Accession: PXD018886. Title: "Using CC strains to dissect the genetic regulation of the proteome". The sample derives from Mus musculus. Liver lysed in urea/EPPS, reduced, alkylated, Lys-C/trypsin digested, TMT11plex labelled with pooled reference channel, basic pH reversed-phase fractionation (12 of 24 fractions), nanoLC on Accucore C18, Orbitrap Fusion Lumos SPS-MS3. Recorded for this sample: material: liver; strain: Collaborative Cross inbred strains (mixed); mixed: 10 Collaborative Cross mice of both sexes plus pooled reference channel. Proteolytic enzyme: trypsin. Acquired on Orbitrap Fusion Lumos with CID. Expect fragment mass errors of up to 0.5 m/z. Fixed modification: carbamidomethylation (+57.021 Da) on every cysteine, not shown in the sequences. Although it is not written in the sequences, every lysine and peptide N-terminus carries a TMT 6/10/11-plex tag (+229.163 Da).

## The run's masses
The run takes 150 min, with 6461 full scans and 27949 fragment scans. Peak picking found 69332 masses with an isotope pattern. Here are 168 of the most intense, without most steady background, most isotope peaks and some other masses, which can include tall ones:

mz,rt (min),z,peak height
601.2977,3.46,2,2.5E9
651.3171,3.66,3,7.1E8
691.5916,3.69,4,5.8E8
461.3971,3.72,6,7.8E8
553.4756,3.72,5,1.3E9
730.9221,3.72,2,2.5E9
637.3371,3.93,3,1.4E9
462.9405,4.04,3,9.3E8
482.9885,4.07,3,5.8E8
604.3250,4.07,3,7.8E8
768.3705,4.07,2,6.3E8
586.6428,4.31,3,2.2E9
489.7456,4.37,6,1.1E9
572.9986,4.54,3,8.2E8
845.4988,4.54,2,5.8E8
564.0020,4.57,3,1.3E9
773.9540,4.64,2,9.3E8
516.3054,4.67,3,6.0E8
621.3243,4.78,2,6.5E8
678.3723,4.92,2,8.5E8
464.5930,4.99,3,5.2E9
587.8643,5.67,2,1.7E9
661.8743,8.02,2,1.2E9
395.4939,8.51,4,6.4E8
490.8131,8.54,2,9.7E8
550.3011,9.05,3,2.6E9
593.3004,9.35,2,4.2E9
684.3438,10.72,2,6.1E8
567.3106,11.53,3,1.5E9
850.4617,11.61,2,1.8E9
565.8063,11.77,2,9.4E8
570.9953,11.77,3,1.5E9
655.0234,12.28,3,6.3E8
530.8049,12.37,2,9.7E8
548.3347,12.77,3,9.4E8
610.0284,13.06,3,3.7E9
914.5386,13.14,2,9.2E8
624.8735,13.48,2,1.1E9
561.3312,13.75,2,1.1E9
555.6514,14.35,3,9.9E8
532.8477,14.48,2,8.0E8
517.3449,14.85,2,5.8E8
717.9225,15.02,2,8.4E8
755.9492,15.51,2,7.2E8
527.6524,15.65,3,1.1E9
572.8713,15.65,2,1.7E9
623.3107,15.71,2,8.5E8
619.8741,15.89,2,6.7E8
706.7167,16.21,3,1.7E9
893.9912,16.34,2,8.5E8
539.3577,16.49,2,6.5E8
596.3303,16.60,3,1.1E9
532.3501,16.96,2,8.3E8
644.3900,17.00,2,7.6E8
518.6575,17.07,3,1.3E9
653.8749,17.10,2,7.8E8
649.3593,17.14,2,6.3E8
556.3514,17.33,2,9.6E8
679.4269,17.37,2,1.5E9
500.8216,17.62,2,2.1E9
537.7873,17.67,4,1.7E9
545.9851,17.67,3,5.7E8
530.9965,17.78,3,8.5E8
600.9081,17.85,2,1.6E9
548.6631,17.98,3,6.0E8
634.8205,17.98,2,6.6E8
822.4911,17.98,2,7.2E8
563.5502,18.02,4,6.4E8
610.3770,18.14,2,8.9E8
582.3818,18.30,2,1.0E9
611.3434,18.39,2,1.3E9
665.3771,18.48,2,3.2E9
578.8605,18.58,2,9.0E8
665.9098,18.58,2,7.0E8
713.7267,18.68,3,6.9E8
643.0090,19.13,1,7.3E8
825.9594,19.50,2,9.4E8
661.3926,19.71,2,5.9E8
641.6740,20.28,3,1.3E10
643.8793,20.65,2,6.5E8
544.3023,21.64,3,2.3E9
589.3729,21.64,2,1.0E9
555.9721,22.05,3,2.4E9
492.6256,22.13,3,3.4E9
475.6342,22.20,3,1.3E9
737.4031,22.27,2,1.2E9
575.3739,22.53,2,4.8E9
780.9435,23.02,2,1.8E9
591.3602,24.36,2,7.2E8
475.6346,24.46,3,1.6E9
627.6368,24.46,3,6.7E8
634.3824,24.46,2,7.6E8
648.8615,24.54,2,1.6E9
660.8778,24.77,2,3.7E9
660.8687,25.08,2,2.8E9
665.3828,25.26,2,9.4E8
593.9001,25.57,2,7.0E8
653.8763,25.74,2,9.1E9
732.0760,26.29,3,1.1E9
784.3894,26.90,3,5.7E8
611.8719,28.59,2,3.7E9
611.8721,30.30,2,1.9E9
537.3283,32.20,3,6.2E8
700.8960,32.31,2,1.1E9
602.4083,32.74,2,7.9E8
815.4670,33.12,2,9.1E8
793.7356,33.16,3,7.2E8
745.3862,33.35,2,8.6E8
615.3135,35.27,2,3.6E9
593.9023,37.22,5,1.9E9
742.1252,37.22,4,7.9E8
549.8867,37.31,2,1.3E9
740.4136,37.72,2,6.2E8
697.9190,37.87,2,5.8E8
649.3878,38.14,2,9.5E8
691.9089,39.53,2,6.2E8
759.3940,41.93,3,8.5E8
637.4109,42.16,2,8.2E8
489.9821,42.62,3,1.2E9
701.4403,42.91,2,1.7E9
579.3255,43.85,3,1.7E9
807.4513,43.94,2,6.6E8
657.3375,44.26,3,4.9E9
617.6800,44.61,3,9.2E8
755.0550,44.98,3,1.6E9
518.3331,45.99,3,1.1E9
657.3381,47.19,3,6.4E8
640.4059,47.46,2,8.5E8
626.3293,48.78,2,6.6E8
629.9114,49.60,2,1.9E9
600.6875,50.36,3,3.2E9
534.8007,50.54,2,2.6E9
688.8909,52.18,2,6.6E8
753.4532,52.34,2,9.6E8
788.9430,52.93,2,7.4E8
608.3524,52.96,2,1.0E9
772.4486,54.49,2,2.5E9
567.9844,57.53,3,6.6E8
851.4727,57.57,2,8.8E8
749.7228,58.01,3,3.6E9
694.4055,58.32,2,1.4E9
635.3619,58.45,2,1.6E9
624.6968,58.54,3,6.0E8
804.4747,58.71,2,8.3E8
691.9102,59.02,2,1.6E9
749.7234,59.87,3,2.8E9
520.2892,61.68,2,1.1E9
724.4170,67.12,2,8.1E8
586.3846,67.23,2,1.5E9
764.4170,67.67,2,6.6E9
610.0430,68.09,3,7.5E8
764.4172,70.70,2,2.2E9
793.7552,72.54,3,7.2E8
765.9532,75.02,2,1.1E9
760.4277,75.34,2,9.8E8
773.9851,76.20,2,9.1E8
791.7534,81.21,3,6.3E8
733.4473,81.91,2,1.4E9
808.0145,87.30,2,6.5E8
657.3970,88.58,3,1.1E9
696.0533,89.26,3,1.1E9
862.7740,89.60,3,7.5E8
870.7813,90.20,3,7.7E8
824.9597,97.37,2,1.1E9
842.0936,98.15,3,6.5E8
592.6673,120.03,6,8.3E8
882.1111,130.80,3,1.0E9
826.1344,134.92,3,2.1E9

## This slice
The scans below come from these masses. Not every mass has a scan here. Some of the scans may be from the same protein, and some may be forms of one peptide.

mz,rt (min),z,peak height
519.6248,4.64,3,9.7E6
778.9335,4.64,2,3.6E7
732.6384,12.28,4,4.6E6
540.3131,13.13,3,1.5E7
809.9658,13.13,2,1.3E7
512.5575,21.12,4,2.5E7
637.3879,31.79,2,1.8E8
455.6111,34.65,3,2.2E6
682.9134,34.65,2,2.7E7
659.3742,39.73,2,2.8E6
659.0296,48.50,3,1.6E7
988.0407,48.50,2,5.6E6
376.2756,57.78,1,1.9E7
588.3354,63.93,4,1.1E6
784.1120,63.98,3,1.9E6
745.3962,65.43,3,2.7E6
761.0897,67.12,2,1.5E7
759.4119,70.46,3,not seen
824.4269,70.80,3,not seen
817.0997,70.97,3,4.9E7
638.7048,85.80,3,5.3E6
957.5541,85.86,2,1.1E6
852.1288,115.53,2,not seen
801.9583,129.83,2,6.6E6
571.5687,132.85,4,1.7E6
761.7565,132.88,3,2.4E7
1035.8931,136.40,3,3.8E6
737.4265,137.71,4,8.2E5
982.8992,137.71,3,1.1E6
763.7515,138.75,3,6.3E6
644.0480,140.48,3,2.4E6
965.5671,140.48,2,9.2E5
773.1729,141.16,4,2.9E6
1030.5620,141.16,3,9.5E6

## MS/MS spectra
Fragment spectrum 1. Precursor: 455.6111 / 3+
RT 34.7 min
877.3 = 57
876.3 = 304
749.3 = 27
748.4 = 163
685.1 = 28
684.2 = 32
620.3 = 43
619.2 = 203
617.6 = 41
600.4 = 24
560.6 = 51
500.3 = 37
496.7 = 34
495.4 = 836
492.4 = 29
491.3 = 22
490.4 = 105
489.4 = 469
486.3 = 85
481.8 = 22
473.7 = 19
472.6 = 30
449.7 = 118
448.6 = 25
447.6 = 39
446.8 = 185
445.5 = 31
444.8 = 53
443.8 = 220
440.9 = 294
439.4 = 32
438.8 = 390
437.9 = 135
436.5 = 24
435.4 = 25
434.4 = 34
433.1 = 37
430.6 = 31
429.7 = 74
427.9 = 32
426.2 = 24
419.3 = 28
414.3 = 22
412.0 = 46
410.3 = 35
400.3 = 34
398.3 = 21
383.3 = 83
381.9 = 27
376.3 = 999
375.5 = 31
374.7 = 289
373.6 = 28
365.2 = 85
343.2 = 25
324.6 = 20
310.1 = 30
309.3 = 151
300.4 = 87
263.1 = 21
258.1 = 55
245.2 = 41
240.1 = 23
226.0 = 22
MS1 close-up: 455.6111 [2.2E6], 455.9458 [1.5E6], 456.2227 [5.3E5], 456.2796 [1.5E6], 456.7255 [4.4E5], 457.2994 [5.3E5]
Marked peaks: 376.3: y1 +K | 489.4: y2 +L | 309.3: y3++ +Q | 343.2: b1 +L | 619.2: b3 +FE | 748.4: b4 +E | 374.7: b4++ | 876.3: b5 +Q | 495.4: b6++ +L | 486.3: b6-H2O++ | 449.7: prec-H2O+++ | 620.3: b3 iso1 | 749.3: b4 iso1 | 877.3: b5 iso1
Best match: LFEEQLK - secure, 99%
From: Tyrosine-protein phosphatase non-receptor type 23 (Ptpn23, Q6PB44)

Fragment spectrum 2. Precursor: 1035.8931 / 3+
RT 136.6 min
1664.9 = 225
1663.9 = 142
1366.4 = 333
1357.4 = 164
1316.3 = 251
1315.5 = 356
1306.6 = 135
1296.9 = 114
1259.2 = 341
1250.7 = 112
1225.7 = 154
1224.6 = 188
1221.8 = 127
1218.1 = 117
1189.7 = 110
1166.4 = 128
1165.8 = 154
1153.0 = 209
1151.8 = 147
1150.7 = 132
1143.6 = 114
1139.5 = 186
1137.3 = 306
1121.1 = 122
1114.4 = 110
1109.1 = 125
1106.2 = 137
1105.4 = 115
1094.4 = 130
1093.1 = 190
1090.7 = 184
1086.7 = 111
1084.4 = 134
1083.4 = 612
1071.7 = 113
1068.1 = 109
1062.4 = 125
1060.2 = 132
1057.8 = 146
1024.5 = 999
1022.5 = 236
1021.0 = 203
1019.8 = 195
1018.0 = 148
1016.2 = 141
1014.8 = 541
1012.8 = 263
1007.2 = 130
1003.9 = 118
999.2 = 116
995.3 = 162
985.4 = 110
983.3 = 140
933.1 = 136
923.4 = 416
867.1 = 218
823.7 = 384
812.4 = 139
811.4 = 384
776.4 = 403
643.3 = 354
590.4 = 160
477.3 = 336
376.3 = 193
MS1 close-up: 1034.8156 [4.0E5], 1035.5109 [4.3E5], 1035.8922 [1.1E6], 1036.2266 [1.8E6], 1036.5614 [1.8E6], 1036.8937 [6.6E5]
Marked peaks: 376.3: y1 +K | 477.3: y2 +T | 590.4: y3 +L | 776.4: y4 +W | 923.4: y5 +M[Oxidation] | 1224.6: y8 +STI | 643.3: b4 | 811.4: b6 +PA | 1663.9: b14 | 1165.8: b20++ | 1315.5: b22++ +WL | 867.1: b15-H2O++ | 812.4: b6 iso1 | 1225.7: y8 iso1
Best match: LTAQPAPSPEDLTLSMSTIM[Oxidation]WLTK - secure, 99%
From: Murinoglobulin-1 (Mug1, P28665)

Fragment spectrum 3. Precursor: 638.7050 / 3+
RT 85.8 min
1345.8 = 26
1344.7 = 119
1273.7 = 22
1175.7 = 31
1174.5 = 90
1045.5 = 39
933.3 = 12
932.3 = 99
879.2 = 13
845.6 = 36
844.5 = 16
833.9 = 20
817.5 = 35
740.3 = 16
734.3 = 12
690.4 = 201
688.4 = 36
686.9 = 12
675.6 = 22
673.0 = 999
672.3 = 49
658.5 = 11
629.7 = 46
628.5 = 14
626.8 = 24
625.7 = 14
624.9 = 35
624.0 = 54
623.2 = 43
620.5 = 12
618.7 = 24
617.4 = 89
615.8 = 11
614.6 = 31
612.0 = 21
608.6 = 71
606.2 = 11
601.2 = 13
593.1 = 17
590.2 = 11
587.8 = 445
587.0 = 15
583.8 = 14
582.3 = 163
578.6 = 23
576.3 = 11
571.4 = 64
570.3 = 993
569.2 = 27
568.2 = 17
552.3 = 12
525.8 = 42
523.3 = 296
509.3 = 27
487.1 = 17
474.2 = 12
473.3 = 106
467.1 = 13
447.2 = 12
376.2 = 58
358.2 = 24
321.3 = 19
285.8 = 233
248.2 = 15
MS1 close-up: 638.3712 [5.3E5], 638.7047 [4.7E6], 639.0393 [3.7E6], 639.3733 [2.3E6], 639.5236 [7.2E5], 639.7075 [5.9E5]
Marked peaks: 376.2: y1 +K | 473.3: y2 +P | 570.3: y3 +P | 285.8: y3++ | 688.4: b4 | 817.5: b5 +E | 932.3: b6 +D | 1045.5: b7 +I | 523.3: b7++ | 1174.5: b8 +E | 587.8: b8++ | 1273.7: b9 +V | 1344.7: b10 +A | 673.0: b10++ | 358.2: y1-H2O | 571.4: y3 iso1 | 933.3: b6 iso1 | 1175.7: b8 iso1 | 1345.8: b10 iso1
Best match: PFTIEDIEVAPPK - secure, 99%
From: Alcohol dehydrogenase 1 (Adh1, P00329)

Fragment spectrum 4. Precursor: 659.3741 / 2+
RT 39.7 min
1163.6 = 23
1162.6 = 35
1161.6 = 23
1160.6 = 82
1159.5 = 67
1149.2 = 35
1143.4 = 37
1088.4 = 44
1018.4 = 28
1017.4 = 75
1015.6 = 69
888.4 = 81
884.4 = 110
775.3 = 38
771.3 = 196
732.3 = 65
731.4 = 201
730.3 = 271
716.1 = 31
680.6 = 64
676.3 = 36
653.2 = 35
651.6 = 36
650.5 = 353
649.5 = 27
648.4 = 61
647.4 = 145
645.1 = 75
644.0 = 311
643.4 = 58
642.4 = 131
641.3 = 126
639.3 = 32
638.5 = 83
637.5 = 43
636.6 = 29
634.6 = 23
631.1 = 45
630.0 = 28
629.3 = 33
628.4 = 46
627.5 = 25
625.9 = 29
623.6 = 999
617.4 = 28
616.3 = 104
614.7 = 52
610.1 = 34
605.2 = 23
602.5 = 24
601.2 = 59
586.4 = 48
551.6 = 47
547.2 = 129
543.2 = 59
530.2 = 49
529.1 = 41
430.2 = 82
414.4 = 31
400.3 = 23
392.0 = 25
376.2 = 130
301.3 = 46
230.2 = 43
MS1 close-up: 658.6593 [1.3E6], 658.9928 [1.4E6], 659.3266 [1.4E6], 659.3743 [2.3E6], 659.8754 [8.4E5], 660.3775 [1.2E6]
Marked peaks: 547.2: y4 | 676.3: y5 +E | 775.3: y6 +V | 888.4: y7 +L | 1017.4: y8 +E | 301.3: b1 +A | 430.2: b2 +E | 543.2: b3 +L | 642.4: b4 +V | 771.3: b5 +E | 884.4: b6 +L | 1015.6: b7 +M | 530.2: y4-NH3 | 650.5: prec-H2O++ | 643.4: b4 iso1 | 1018.4: y8 iso1
Best match: AELVELMQR - secure, 99%
From: ATP-dependent RNA helicase homolog DQX1 (Dqx1, Q924H9)

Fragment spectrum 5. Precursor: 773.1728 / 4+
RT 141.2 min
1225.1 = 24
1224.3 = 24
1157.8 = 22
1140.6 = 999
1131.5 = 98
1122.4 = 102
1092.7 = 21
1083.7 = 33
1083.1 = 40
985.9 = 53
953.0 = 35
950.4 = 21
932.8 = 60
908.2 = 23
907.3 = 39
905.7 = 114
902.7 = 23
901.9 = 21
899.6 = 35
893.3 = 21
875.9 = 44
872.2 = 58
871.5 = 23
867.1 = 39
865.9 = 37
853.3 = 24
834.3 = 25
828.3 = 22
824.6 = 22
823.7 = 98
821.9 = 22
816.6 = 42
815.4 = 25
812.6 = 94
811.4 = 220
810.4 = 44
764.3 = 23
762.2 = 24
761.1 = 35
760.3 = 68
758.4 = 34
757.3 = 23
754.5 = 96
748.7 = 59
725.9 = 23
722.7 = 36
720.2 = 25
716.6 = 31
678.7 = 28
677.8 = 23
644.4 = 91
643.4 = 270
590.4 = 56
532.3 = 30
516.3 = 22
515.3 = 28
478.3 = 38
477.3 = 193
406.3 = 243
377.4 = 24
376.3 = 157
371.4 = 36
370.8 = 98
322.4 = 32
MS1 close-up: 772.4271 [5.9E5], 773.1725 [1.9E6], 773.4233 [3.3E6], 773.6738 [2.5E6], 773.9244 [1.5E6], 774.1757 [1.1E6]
Relative to scan 2, the neutral mass is about 16.00 Da lighter. Recurring here: scan 2's b4, b6, y1, y2 and y3.
Marked peaks: 376.3: y1 +K | 477.3: y2 +T | 590.4: y3 +L | 1224.3: y20++ | 515.3: b3 +LTA | 643.4: b4 +Q | 370.8: b5++ +P | 811.4: b6 +A | 406.3: b6++ | 1092.7: b9 +PSP | 758.4: y4-H2O | 823.7: b14-H2O++ | 1131.5: y18-NH3++ or y18-H2O++ | 377.4: y1 iso1 | 478.3: y2 iso1 | 644.4: b4 iso1
Best match: LTAQPAPSPEDLTLSMSTIMWLTK - probable, 90%
From: Murinoglobulin-1 (Mug1, P28665)

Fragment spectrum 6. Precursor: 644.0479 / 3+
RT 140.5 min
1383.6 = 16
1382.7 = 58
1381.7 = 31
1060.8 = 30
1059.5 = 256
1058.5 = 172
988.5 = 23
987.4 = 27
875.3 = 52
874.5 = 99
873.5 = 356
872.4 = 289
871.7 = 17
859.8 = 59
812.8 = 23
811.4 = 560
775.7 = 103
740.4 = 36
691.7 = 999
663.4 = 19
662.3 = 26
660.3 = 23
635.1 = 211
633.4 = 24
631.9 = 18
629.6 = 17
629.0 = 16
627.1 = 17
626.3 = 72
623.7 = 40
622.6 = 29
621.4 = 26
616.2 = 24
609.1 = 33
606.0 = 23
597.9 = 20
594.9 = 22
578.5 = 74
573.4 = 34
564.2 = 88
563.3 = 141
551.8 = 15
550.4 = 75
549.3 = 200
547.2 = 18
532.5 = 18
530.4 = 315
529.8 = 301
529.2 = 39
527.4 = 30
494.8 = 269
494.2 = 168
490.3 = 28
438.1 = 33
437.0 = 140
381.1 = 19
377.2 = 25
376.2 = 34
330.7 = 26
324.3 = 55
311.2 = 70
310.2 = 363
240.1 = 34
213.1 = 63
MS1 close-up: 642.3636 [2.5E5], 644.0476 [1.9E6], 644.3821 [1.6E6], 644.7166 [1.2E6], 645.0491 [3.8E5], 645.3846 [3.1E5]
Marked peaks: 213.1: y2 +PP | 310.2: y3 +P | 549.3: y6 +PAA | 662.3: y7 +L | 872.4: y9 +PL | 527.4: b3 +IAL | 987.4: b7 | 1058.5: b8 +A | 529.8: b8++ | 578.5: b9++ +P | 635.1: b10++ +L | 1381.7: b11 +L | 691.7: b11++ | 775.7: b13++ +PA | 811.4: b14++ +A | 550.4: y6 iso1
Best match: IALTMDLAPLLPAAPPP - secure, 99%
From: UPF0598 protein C8orf82 homolog (Q8VE95)

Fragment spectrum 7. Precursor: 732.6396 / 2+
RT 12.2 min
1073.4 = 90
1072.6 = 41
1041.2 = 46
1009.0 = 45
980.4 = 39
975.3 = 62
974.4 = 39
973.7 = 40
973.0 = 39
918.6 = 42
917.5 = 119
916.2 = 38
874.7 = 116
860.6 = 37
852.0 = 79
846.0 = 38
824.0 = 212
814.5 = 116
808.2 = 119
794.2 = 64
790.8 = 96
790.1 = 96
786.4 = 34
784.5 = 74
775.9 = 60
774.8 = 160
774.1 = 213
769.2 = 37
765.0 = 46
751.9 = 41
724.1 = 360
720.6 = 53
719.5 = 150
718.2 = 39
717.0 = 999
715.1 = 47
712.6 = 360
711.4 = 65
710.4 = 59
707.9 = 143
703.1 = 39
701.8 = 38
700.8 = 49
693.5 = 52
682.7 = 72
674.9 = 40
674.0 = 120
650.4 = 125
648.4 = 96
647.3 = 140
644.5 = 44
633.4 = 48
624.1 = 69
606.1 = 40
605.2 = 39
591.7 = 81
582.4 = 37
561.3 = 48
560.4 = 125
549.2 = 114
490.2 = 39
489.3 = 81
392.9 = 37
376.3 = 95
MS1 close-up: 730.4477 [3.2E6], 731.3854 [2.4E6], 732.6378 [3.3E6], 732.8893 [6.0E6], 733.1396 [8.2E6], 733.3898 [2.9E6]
Marked peaks: none
Best match: unidentified

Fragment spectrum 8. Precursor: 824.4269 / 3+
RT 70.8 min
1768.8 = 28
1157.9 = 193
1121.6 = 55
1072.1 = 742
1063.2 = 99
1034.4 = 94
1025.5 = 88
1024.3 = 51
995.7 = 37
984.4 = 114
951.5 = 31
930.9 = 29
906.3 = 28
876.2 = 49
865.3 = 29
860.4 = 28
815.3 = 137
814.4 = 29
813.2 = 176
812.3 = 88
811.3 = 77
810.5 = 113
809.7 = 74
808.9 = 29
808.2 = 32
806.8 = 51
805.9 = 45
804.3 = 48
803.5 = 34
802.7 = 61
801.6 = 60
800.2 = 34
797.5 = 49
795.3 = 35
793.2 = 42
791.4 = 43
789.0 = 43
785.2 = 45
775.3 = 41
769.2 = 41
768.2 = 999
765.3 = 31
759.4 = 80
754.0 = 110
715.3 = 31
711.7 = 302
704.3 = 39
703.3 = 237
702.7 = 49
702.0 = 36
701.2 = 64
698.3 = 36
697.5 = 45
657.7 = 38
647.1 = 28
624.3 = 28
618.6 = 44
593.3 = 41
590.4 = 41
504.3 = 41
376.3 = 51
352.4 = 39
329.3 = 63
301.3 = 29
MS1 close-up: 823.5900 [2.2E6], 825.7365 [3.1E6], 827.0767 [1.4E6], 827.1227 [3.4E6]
Marked peaks: none
Best match: unidentified

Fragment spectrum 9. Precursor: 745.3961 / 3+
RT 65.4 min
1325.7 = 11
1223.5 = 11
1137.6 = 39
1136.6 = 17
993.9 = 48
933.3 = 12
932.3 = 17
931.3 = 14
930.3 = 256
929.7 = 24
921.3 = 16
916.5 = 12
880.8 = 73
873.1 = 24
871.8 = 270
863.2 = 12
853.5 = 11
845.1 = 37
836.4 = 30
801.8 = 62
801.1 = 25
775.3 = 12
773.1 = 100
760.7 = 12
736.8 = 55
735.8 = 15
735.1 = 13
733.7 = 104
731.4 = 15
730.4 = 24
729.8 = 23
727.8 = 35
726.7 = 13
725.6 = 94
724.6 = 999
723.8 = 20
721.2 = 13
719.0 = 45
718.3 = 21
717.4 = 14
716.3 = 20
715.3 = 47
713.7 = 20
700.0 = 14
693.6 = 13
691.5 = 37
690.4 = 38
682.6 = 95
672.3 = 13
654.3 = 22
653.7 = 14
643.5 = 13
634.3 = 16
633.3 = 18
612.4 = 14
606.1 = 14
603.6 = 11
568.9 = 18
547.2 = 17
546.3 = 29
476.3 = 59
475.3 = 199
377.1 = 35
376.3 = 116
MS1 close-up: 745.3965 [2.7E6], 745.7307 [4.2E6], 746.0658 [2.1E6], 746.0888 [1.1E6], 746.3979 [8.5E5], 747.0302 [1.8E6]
Marked peaks: 376.3: y1 +K | 475.3: y2 +V | 546.3: y3 +A | 690.4: y5 +GS | 715.3: b4 | 1136.6: b8 | 773.1: b12++ | 801.8: b13++ +G | 845.1: b14++ +S | 930.3: b16++ +AV | 682.6: b11-H2O++ | 871.8: b15-H2O++ or b15-NH3++ | 377.1: y1 iso1 | 476.3: y2 iso1 | 716.3: b4 iso1
Best match: VCLIGCGFSTGYGSAVK - probable, 90%
From: Alcohol dehydrogenase 1 (Adh1, P00329)

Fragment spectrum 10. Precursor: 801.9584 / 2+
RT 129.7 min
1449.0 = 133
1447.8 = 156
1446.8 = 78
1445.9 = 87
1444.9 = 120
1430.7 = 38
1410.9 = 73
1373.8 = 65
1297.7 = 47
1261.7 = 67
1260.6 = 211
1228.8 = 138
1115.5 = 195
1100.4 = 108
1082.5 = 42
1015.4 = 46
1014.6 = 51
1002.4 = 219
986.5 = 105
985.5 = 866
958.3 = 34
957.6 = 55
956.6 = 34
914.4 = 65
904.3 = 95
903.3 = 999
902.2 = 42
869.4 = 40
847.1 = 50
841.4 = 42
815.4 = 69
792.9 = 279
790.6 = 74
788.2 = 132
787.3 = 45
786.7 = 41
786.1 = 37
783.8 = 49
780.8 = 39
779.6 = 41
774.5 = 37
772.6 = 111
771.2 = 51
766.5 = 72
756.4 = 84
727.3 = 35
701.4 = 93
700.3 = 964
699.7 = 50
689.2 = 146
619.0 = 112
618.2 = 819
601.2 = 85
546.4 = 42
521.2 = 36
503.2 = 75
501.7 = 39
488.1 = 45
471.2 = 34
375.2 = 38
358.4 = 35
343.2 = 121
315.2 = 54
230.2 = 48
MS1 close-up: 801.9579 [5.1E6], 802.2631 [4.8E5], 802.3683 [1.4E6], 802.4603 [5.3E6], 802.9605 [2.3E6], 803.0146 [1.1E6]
Marked peaks: 375.2: y3 +SLR | 488.1: y4 +L | 700.3: y6 +VL | 815.4: y7 +D | 914.4: y8 +V | 985.5: y9 +A | 1100.4: y10 +D | 1260.6: y11 +C | 343.2: b1 +L | 503.2: b2 +C | 618.2: b3 +D | 689.2: b4 +A | 788.2: b5 +V | 903.3: b6 +D | 1002.4: b7 +V | 1115.5: b8 +L | 1228.8: b9 +L | 471.2: y4-NH3 | 1082.5: y10-H2O | 771.2: b5-NH3 | 1297.7: b10-H2O | 315.2: a1 | 601.2: y5 or b3-NH3 | 792.9: prec-H2O++ | 701.4: y6 iso1 | 904.3: b6 iso1 | 986.5: y9 iso1 | 1261.7: y11 iso1
Best match: LCDAVDVLLSLR - secure, 99%
From: Lanosterol synthase (Lss, Q8BLN5)

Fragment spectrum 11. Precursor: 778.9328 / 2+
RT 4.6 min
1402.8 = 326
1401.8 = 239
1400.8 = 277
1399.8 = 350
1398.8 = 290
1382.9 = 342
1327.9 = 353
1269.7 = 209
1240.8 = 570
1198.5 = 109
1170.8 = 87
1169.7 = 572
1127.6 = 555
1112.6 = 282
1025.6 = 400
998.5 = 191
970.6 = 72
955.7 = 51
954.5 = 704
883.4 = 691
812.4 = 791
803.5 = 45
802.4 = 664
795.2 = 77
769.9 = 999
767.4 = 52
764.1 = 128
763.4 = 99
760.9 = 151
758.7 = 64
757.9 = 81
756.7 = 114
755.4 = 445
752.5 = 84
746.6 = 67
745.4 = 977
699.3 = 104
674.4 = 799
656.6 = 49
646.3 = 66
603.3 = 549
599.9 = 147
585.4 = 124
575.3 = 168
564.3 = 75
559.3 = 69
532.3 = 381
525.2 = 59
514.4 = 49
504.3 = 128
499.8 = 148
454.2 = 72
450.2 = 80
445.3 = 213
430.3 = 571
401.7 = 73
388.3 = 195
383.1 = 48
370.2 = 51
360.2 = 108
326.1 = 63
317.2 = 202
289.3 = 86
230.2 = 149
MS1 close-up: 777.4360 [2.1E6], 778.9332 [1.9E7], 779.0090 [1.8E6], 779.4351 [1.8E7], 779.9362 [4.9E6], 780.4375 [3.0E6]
Marked peaks: 430.3: y4 | 559.3: y5 +E | 755.4: y7 +PV | 812.4: y8 +G | 883.4: y9 +A | 954.5: y10 +A | 1025.6: y11 +A | 1112.6: y12 +S | 1169.7: y13 +G | 1240.8: y14 +A | 317.2: b1 +S | 388.3: b2 +A | 445.3: b3 +G | 532.3: b4 +S | 603.3: b5 +A | 674.4: b6 +A | 745.4: b7 +A | 802.4: b8 +G | 998.5: b10 +PV | 1127.6: b11 +E | 1198.5: b12 +A | 1269.7: b13 +A | 370.2: b2-H2O | 514.4: b4-H2O | 289.3: a1 | 360.2: a2 | 504.3: a4 | 575.3: a5 | 646.3: a6 | 970.6: a10 | 585.4: b5-H2O or y13++ | 769.9: prec-H2O++ | 803.5: b8 iso1 | 955.7: y10 iso1 | 1170.8: y13 iso1
Best match: SAGSAAAGPVEAAIR - secure, 99%
From: BolA-like protein 1 (Bola1, Q9D8S9)

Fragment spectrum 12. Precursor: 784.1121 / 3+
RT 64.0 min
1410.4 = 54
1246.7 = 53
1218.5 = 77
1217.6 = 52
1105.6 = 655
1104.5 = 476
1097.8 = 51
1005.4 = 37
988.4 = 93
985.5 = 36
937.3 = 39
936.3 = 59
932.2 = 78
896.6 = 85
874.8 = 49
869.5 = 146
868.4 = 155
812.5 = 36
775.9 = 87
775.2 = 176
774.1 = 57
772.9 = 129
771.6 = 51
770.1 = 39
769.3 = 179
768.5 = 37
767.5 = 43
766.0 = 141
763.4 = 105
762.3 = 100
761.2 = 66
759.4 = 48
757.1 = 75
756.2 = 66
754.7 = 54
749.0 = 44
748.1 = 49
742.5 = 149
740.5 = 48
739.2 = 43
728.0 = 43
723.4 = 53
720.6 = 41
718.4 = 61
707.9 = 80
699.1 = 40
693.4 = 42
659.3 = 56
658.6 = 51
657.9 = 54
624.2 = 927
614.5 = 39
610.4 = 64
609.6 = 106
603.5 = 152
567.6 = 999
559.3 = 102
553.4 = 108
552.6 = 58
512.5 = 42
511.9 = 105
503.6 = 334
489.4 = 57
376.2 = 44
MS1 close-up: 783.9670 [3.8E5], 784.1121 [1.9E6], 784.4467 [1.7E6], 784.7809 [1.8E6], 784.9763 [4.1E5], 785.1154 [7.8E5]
Marked peaks: 376.2: y1 +K | 489.4: y2 +L | 603.5: y3 +N | 718.4: y4 +D | 936.3: y6 +SM | 1104.5: y8 +PA | 1217.6: y9 +L | 609.6: y9++ | 896.6: y14++ | 559.3: b3 +TVE | 868.4: b6 +VPI | 1005.4: b7 +H | 503.6: b7++ | 567.6: b8++ +Q | 1246.7: b9 +L | 624.2: b9++ | 707.9: b11++ +PA | 937.3: y6 iso1
Best match: TVEVPIHQLPASMDNLK - secure, 99%
From: Transmembrane protein with metallophosphoesterase domain (Tmppe, D3Z286)

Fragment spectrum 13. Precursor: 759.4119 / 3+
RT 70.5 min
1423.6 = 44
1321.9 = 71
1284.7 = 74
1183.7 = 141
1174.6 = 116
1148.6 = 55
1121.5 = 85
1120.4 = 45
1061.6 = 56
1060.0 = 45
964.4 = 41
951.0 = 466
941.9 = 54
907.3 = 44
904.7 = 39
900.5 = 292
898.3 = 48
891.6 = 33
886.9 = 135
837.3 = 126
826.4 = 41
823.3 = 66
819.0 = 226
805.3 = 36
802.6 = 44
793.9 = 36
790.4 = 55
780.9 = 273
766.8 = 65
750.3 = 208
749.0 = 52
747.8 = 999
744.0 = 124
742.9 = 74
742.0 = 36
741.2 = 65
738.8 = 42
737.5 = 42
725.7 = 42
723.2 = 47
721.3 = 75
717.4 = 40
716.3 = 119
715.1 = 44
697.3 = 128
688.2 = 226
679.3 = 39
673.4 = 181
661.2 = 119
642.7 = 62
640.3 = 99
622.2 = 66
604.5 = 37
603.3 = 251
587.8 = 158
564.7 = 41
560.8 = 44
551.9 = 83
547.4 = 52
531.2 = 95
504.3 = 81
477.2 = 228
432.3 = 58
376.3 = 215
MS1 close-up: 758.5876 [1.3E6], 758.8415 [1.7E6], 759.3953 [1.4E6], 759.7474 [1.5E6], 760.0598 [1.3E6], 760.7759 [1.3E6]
Marked peaks: 376.3: y1 +K | 477.2: y2 +T | 640.3: y3 +Y | 697.3: y4 +G | 826.4: y5 +E | 551.9: y7++ +FE | 432.3: b2 +TT | 673.4: b4 +QI | 898.3: b6 +PQ | 1061.6: b7 +Y | 531.2: b7++ | 1174.6: b8 +L | 587.8: b8++ | 661.2: b9++ +F | 790.4: b11++ +EE | 819.0: b12++ +G | 900.5: b13++ +Y | 951.0: b14++ +T | 679.3: y4-H2O | 964.4: y14-H2O++ | 941.9: b14-H2O++
Best match: TTQIPQYLFEEGYTK - secure, 99%
From: Pre-mRNA-splicing factor ATP-dependent RNA helicase DHX16 (Dhx16, Q921Y1)

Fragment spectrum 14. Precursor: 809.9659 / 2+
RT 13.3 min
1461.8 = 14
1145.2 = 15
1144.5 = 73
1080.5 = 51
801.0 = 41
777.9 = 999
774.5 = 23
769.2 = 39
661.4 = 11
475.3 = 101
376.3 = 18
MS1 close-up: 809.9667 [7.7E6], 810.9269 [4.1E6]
Marked peaks: 376.3: y1 +K | 475.3: y2 +V | 661.4: y4 +AD | 774.5: y5 +I | 1144.5: b9 | 801.0: prec-H2O++
Best match: PASNM[Oxidation]VIADVK - probable, 90%
From: Murinoglobulin-1 (Mug1, P28665) (or a close relative)

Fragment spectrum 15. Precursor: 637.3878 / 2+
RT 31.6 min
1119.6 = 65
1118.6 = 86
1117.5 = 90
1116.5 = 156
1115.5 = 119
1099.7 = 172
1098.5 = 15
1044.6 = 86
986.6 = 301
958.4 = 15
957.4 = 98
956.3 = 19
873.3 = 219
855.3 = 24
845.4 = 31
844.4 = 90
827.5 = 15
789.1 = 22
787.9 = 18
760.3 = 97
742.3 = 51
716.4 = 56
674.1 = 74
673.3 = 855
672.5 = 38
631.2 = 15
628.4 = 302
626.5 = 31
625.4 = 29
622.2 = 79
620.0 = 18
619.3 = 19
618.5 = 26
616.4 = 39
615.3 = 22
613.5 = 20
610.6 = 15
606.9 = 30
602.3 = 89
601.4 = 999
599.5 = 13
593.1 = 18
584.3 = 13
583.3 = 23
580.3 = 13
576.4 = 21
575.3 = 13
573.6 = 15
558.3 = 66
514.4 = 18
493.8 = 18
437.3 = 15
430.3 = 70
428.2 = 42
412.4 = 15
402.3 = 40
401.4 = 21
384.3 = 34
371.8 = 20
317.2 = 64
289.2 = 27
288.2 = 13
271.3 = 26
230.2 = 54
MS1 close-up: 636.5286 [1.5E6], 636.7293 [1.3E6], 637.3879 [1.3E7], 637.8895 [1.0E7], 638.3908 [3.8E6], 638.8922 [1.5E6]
Marked peaks: 401.4: y3 +LIR | 601.4: y5 +SL | 716.4: y6 +D | 844.4: y7 +Q | 957.4: y8 +I | 317.2: b1 +S | 430.3: b2 +I | 558.3: b3 +Q | 673.3: b4 +D | 760.3: b5 +S | 873.3: b6 +L | 986.6: b7 +L | 1099.7: b8 +I | 384.3: y3-NH3 | 583.3: y5-H2O | 742.3: b5-H2O | 855.3: b6-H2O | 289.2: a1 | 402.3: a2 | 628.4: prec-H2O++ | 602.3: y5 iso1 | 674.1: b4 iso1 | 958.4: y8 iso1
Best match: SIQDSLLIR - secure, 99%
From: Adenylate kinase 2, mitochondrial (Ak2, Q9WTP6)

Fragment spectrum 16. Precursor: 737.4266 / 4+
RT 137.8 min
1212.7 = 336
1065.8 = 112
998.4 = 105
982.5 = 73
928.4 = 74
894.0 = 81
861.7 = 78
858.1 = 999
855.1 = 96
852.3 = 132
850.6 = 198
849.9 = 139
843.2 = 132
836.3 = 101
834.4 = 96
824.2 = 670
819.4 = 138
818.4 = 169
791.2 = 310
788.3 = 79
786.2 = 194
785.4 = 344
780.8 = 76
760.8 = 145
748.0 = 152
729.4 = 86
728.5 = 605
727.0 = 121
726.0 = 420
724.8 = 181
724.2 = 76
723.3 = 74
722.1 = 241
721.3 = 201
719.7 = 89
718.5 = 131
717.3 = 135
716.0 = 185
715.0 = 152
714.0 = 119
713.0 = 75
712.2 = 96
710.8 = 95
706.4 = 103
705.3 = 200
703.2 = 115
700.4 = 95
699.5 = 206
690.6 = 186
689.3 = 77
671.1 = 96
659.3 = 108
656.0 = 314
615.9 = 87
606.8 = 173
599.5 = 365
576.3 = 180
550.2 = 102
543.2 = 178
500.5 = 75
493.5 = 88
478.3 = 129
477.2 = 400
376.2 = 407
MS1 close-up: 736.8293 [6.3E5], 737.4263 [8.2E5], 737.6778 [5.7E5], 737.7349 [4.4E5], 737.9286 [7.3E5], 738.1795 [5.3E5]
Marked peaks: 376.2: y1 +K | 477.2: y2 +T | 576.3: y3 +V | 705.3: y4 +E | 818.4: y5 +L | 615.9: y9++ | 689.3: y10++ +M[Oxidation] | 656.0: b10++ | 699.5: b11++ +S | 785.4: b13++ +AT | 690.6: b11-H2O++ | 726.0: b12-H2O++ | 849.9: b14-H2O++ | 478.3: y2 iso1 | 706.4: y4 iso1
Best match: LNTSIQVVLLSATM[Oxidation]PTDVLEVTK - probable, 90%
From: Eukaryotic initiation factor 4A-II (Eif4a2, P10630)

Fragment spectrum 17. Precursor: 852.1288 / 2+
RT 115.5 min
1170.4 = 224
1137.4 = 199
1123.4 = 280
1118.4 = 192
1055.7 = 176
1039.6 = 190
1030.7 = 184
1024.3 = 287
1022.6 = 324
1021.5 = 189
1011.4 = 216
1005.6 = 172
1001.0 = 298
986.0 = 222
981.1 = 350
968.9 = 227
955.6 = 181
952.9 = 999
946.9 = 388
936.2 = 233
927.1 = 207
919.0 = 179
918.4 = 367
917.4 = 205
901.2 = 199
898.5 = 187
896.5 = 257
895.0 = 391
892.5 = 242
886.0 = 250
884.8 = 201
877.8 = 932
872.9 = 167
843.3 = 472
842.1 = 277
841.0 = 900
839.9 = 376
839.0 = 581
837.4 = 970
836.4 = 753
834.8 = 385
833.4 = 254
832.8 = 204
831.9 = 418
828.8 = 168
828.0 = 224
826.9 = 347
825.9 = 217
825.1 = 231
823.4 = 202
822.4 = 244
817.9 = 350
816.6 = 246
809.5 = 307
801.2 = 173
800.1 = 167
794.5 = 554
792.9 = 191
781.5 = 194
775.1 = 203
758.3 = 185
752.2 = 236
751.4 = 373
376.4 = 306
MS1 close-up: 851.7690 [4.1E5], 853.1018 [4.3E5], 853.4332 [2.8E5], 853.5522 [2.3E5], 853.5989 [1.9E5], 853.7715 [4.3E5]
Marked peaks: none
Best match: no confident match

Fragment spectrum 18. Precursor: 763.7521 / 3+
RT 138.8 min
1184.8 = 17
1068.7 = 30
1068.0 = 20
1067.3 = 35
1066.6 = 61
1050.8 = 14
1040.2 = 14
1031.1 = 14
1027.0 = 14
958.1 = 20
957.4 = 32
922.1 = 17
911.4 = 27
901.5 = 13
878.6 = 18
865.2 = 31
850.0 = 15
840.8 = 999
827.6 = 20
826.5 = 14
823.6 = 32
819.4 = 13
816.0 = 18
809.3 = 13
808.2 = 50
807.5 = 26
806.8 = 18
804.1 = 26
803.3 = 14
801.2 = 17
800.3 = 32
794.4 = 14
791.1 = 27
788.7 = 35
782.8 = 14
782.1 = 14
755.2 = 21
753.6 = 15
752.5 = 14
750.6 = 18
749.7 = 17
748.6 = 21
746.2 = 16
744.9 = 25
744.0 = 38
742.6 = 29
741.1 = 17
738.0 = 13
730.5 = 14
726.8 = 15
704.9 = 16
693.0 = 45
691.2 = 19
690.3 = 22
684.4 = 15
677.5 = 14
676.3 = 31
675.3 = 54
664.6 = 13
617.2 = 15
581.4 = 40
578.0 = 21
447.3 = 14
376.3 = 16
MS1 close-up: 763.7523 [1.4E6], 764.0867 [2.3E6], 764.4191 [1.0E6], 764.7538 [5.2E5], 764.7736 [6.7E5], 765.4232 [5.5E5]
Marked peaks: none
Best match: unidentified

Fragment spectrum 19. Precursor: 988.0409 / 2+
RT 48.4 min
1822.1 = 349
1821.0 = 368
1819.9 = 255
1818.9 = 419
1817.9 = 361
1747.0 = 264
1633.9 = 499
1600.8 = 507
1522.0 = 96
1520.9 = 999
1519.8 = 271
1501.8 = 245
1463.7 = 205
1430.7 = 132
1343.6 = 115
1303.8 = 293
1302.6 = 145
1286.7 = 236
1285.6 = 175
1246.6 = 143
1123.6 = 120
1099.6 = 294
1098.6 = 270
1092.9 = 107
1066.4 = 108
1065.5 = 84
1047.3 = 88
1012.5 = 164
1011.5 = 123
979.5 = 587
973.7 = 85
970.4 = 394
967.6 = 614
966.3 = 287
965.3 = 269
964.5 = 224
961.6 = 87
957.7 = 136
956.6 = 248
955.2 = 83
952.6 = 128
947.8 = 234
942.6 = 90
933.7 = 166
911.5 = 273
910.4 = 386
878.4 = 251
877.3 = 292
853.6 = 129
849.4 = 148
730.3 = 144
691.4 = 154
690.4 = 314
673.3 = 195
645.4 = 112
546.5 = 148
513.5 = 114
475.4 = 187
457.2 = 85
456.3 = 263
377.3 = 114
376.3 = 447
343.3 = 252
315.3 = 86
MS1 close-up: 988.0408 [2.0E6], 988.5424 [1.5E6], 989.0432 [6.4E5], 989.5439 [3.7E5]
Relative to scan 9, the neutral mass is about 259.10 Da lighter. Recurring here: that scan's y1, y2, y3 and y5. Moved by the same mass: scan 9's b4 to 456.3 (b2 here).
Marked peaks: 376.3: y1 +K | 475.4: y2 +V | 546.5: y3 +A | 690.4: y5 +GS | 853.6: y6 +Y | 910.4: y7 +G | 1011.5: y8 +T | 1098.6: y9 +S | 1302.6: y11 +GF | 1519.8: y13 +GC | 343.3: b1 +L | 456.3: b2 +I | 513.5: b3 +G | 673.3: b4 +C | 730.3: b5 +G | 964.5: b7 +FS | 1065.5: b8 +T | 1285.6: b10 +GY | 315.3: a1 | 645.4: a4 | 849.4: a6 | 377.3: y1 iso1 | 457.2: b2 iso1 | 691.4: y5 iso1 | 911.5: y7 iso1
Best match: LIGCGFSTGYGSAVK - secure, 99%
From: Alcohol dehydrogenase 1 (Adh1, P00329)

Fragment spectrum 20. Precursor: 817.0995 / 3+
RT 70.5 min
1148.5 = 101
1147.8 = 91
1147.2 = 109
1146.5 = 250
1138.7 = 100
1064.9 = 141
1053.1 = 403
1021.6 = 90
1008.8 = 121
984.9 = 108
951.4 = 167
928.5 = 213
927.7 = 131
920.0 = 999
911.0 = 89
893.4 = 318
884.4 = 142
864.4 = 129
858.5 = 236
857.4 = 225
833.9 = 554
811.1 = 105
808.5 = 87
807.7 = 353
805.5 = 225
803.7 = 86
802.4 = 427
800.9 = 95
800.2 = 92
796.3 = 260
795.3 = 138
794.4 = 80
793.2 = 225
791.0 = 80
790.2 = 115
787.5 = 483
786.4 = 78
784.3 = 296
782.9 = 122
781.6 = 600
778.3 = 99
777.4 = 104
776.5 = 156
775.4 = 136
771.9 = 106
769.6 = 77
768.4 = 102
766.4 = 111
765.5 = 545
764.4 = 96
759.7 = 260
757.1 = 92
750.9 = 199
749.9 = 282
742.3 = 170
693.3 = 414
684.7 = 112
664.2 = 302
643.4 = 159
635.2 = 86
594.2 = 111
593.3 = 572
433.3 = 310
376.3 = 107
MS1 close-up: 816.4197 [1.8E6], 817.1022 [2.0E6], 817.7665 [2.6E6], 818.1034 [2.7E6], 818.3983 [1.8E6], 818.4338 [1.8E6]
Marked peaks: 376.3: y1 +K | 433.3: y2 +G | 593.3: y3 +C | 664.2: y4 +A | 765.5: y5 +T | 864.4: y6 +V | 951.4: y7 +S | 920.0: y15++ | 742.3: b5 | 928.5: b7 +SV | 693.3: b11++ | 749.9: b12++ +L | 893.4: b15++ +SVT | 833.9: b14-H2O++ | 594.2: y3 iso1 | 766.4: y5 iso1
Best match: VPNAMSVNDEVLSVTACGK - secure, 99%
From: Murinoglobulin-1 (Mug1, P28665)

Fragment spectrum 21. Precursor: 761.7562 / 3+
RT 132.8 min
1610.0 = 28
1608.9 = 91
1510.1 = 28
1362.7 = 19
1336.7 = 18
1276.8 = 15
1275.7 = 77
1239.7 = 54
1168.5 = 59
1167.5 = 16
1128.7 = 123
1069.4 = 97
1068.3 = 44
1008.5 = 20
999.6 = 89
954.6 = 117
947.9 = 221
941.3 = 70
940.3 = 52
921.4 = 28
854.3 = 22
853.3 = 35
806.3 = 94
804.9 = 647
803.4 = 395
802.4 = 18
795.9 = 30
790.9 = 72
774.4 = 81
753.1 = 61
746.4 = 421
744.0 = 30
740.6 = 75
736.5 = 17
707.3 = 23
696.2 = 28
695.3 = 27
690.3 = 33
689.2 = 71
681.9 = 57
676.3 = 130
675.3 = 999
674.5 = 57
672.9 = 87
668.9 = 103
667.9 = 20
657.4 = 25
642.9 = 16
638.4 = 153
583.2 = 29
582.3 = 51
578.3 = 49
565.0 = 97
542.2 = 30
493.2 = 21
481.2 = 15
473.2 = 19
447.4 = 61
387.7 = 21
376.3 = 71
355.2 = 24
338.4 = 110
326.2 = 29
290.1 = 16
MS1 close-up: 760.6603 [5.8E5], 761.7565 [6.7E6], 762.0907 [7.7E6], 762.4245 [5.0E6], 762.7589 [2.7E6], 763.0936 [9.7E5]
Marked peaks: 376.3: y1 +K | 447.4: y2 +A | 675.3: y4 +PM | 338.4: y4++ | 774.4: y5 +V | 387.7: y5++ | 921.4: y6 +M[Oxidation] | 1008.5: y7 +S | 803.4: b5 | 999.6: b7 +PV | 1128.7: b8 +E | 565.0: b8++ | 1275.7: b9 +F | 638.4: b9++ | 1362.7: b10 +S | 681.9: b10++ | 1608.9: b12 +M[Oxidation]V | 804.9: b12++ | 657.4: y4-H2O | 672.9: b10-H2O++ | 746.4: b11-H2O++ | 795.9: b12-H2O++ | 676.3: y4 iso1 | 1276.8: b9 iso1 | 1610.0: b12 iso1
Best match: FALEIPVEFSM[Oxidation]VPMAK - secure, 99%
From: Murinoglobulin-1 (Mug1, P28665)

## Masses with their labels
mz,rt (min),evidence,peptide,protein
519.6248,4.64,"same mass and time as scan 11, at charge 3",SAGSAAAGPVEAAIR,Bola1
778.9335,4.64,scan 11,SAGSAAAGPVEAAIR,Bola1
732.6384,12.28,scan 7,unassigned,-
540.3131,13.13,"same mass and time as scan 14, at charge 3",PASNM[Oxidation]VIADVK,Mug1 (or a close relative)
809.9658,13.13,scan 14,PASNM[Oxidation]VIADVK,Mug1 (or a close relative)
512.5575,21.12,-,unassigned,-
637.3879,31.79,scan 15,SIQDSLLIR,Ak2
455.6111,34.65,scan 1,LFEEQLK,Ptpn23
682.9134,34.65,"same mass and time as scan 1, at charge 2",LFEEQLK,Ptpn23
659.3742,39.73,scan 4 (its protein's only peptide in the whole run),AELVELMQR,Dqx1 (rests on one peptide)
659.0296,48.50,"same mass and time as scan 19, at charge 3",LIGCGFSTGYGSAVK,Adh1
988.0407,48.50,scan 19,LIGCGFSTGYGSAVK,Adh1
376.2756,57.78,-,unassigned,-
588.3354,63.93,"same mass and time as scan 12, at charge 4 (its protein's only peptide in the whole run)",TVEVPIHQLPASMDNLK,Tmppe (rests on one peptide)
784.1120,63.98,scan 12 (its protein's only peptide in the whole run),TVEVPIHQLPASMDNLK,Tmppe (rests on one peptide)
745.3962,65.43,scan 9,VCLIGCGFSTGYGSAVK,Adh1
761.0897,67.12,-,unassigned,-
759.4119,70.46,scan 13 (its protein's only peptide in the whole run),TTQIPQYLFEEGYTK,Dhx16 (rests on one peptide)
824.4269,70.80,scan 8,unassigned,-
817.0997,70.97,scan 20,VPNAMSVNDEVLSVTACGK,Mug1
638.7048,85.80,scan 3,PFTIEDIEVAPPK,Adh1
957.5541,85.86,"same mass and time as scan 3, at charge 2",PFTIEDIEVAPPK,Adh1
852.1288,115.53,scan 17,unassigned,-
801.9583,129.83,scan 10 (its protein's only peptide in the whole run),LCDAVDVLLSLR,Lss (rests on one peptide)
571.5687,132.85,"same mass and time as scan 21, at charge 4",FALEIPVEFSM[Oxidation]VPMAK,Mug1
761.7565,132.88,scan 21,FALEIPVEFSM[Oxidation]VPMAK,Mug1
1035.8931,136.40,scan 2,LTAQPAPSPEDLTLSMSTIM[Oxidation]WLTK,Mug1
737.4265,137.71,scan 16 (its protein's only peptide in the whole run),LNTSIQVVLLSATM[Oxidation]PTDVLEVTK,Eif4a2 (rests on one peptide)
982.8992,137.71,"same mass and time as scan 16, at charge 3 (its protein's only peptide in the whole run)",LNTSIQVVLLSATM[Oxidation]PTDVLEVTK,Eif4a2 (rests on one peptide)
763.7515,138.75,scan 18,unassigned,-
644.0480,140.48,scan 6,IALTMDLAPLLPAAPPP,UPF0598 protein C8orf82 homolog (Q8VE95)
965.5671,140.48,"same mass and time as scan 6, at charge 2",IALTMDLAPLLPAAPPP,UPF0598 protein C8orf82 homolog (Q8VE95)
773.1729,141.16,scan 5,LTAQPAPSPEDLTLSMSTIMWLTK,Mug1
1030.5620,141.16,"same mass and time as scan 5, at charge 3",LTAQPAPSPEDLTLSMSTIMWLTK,Mug1

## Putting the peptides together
- Scans 2, 5, 14, 20 and 21: 4 peptides of Murinoglobulin-1 (Mug1, P28665). These scans cover residues 235-253, 516-531, 1219-1242 and 1376-1386 of its 1476 residues. 1 of the peptides could also come from a close relative.
- Scans 3, 9 and 19: 3 peptides of Alcohol dehydrogenase 1 (Adh1, P00329). These scans cover residues 21-33 and 170-186 of its 375 residues.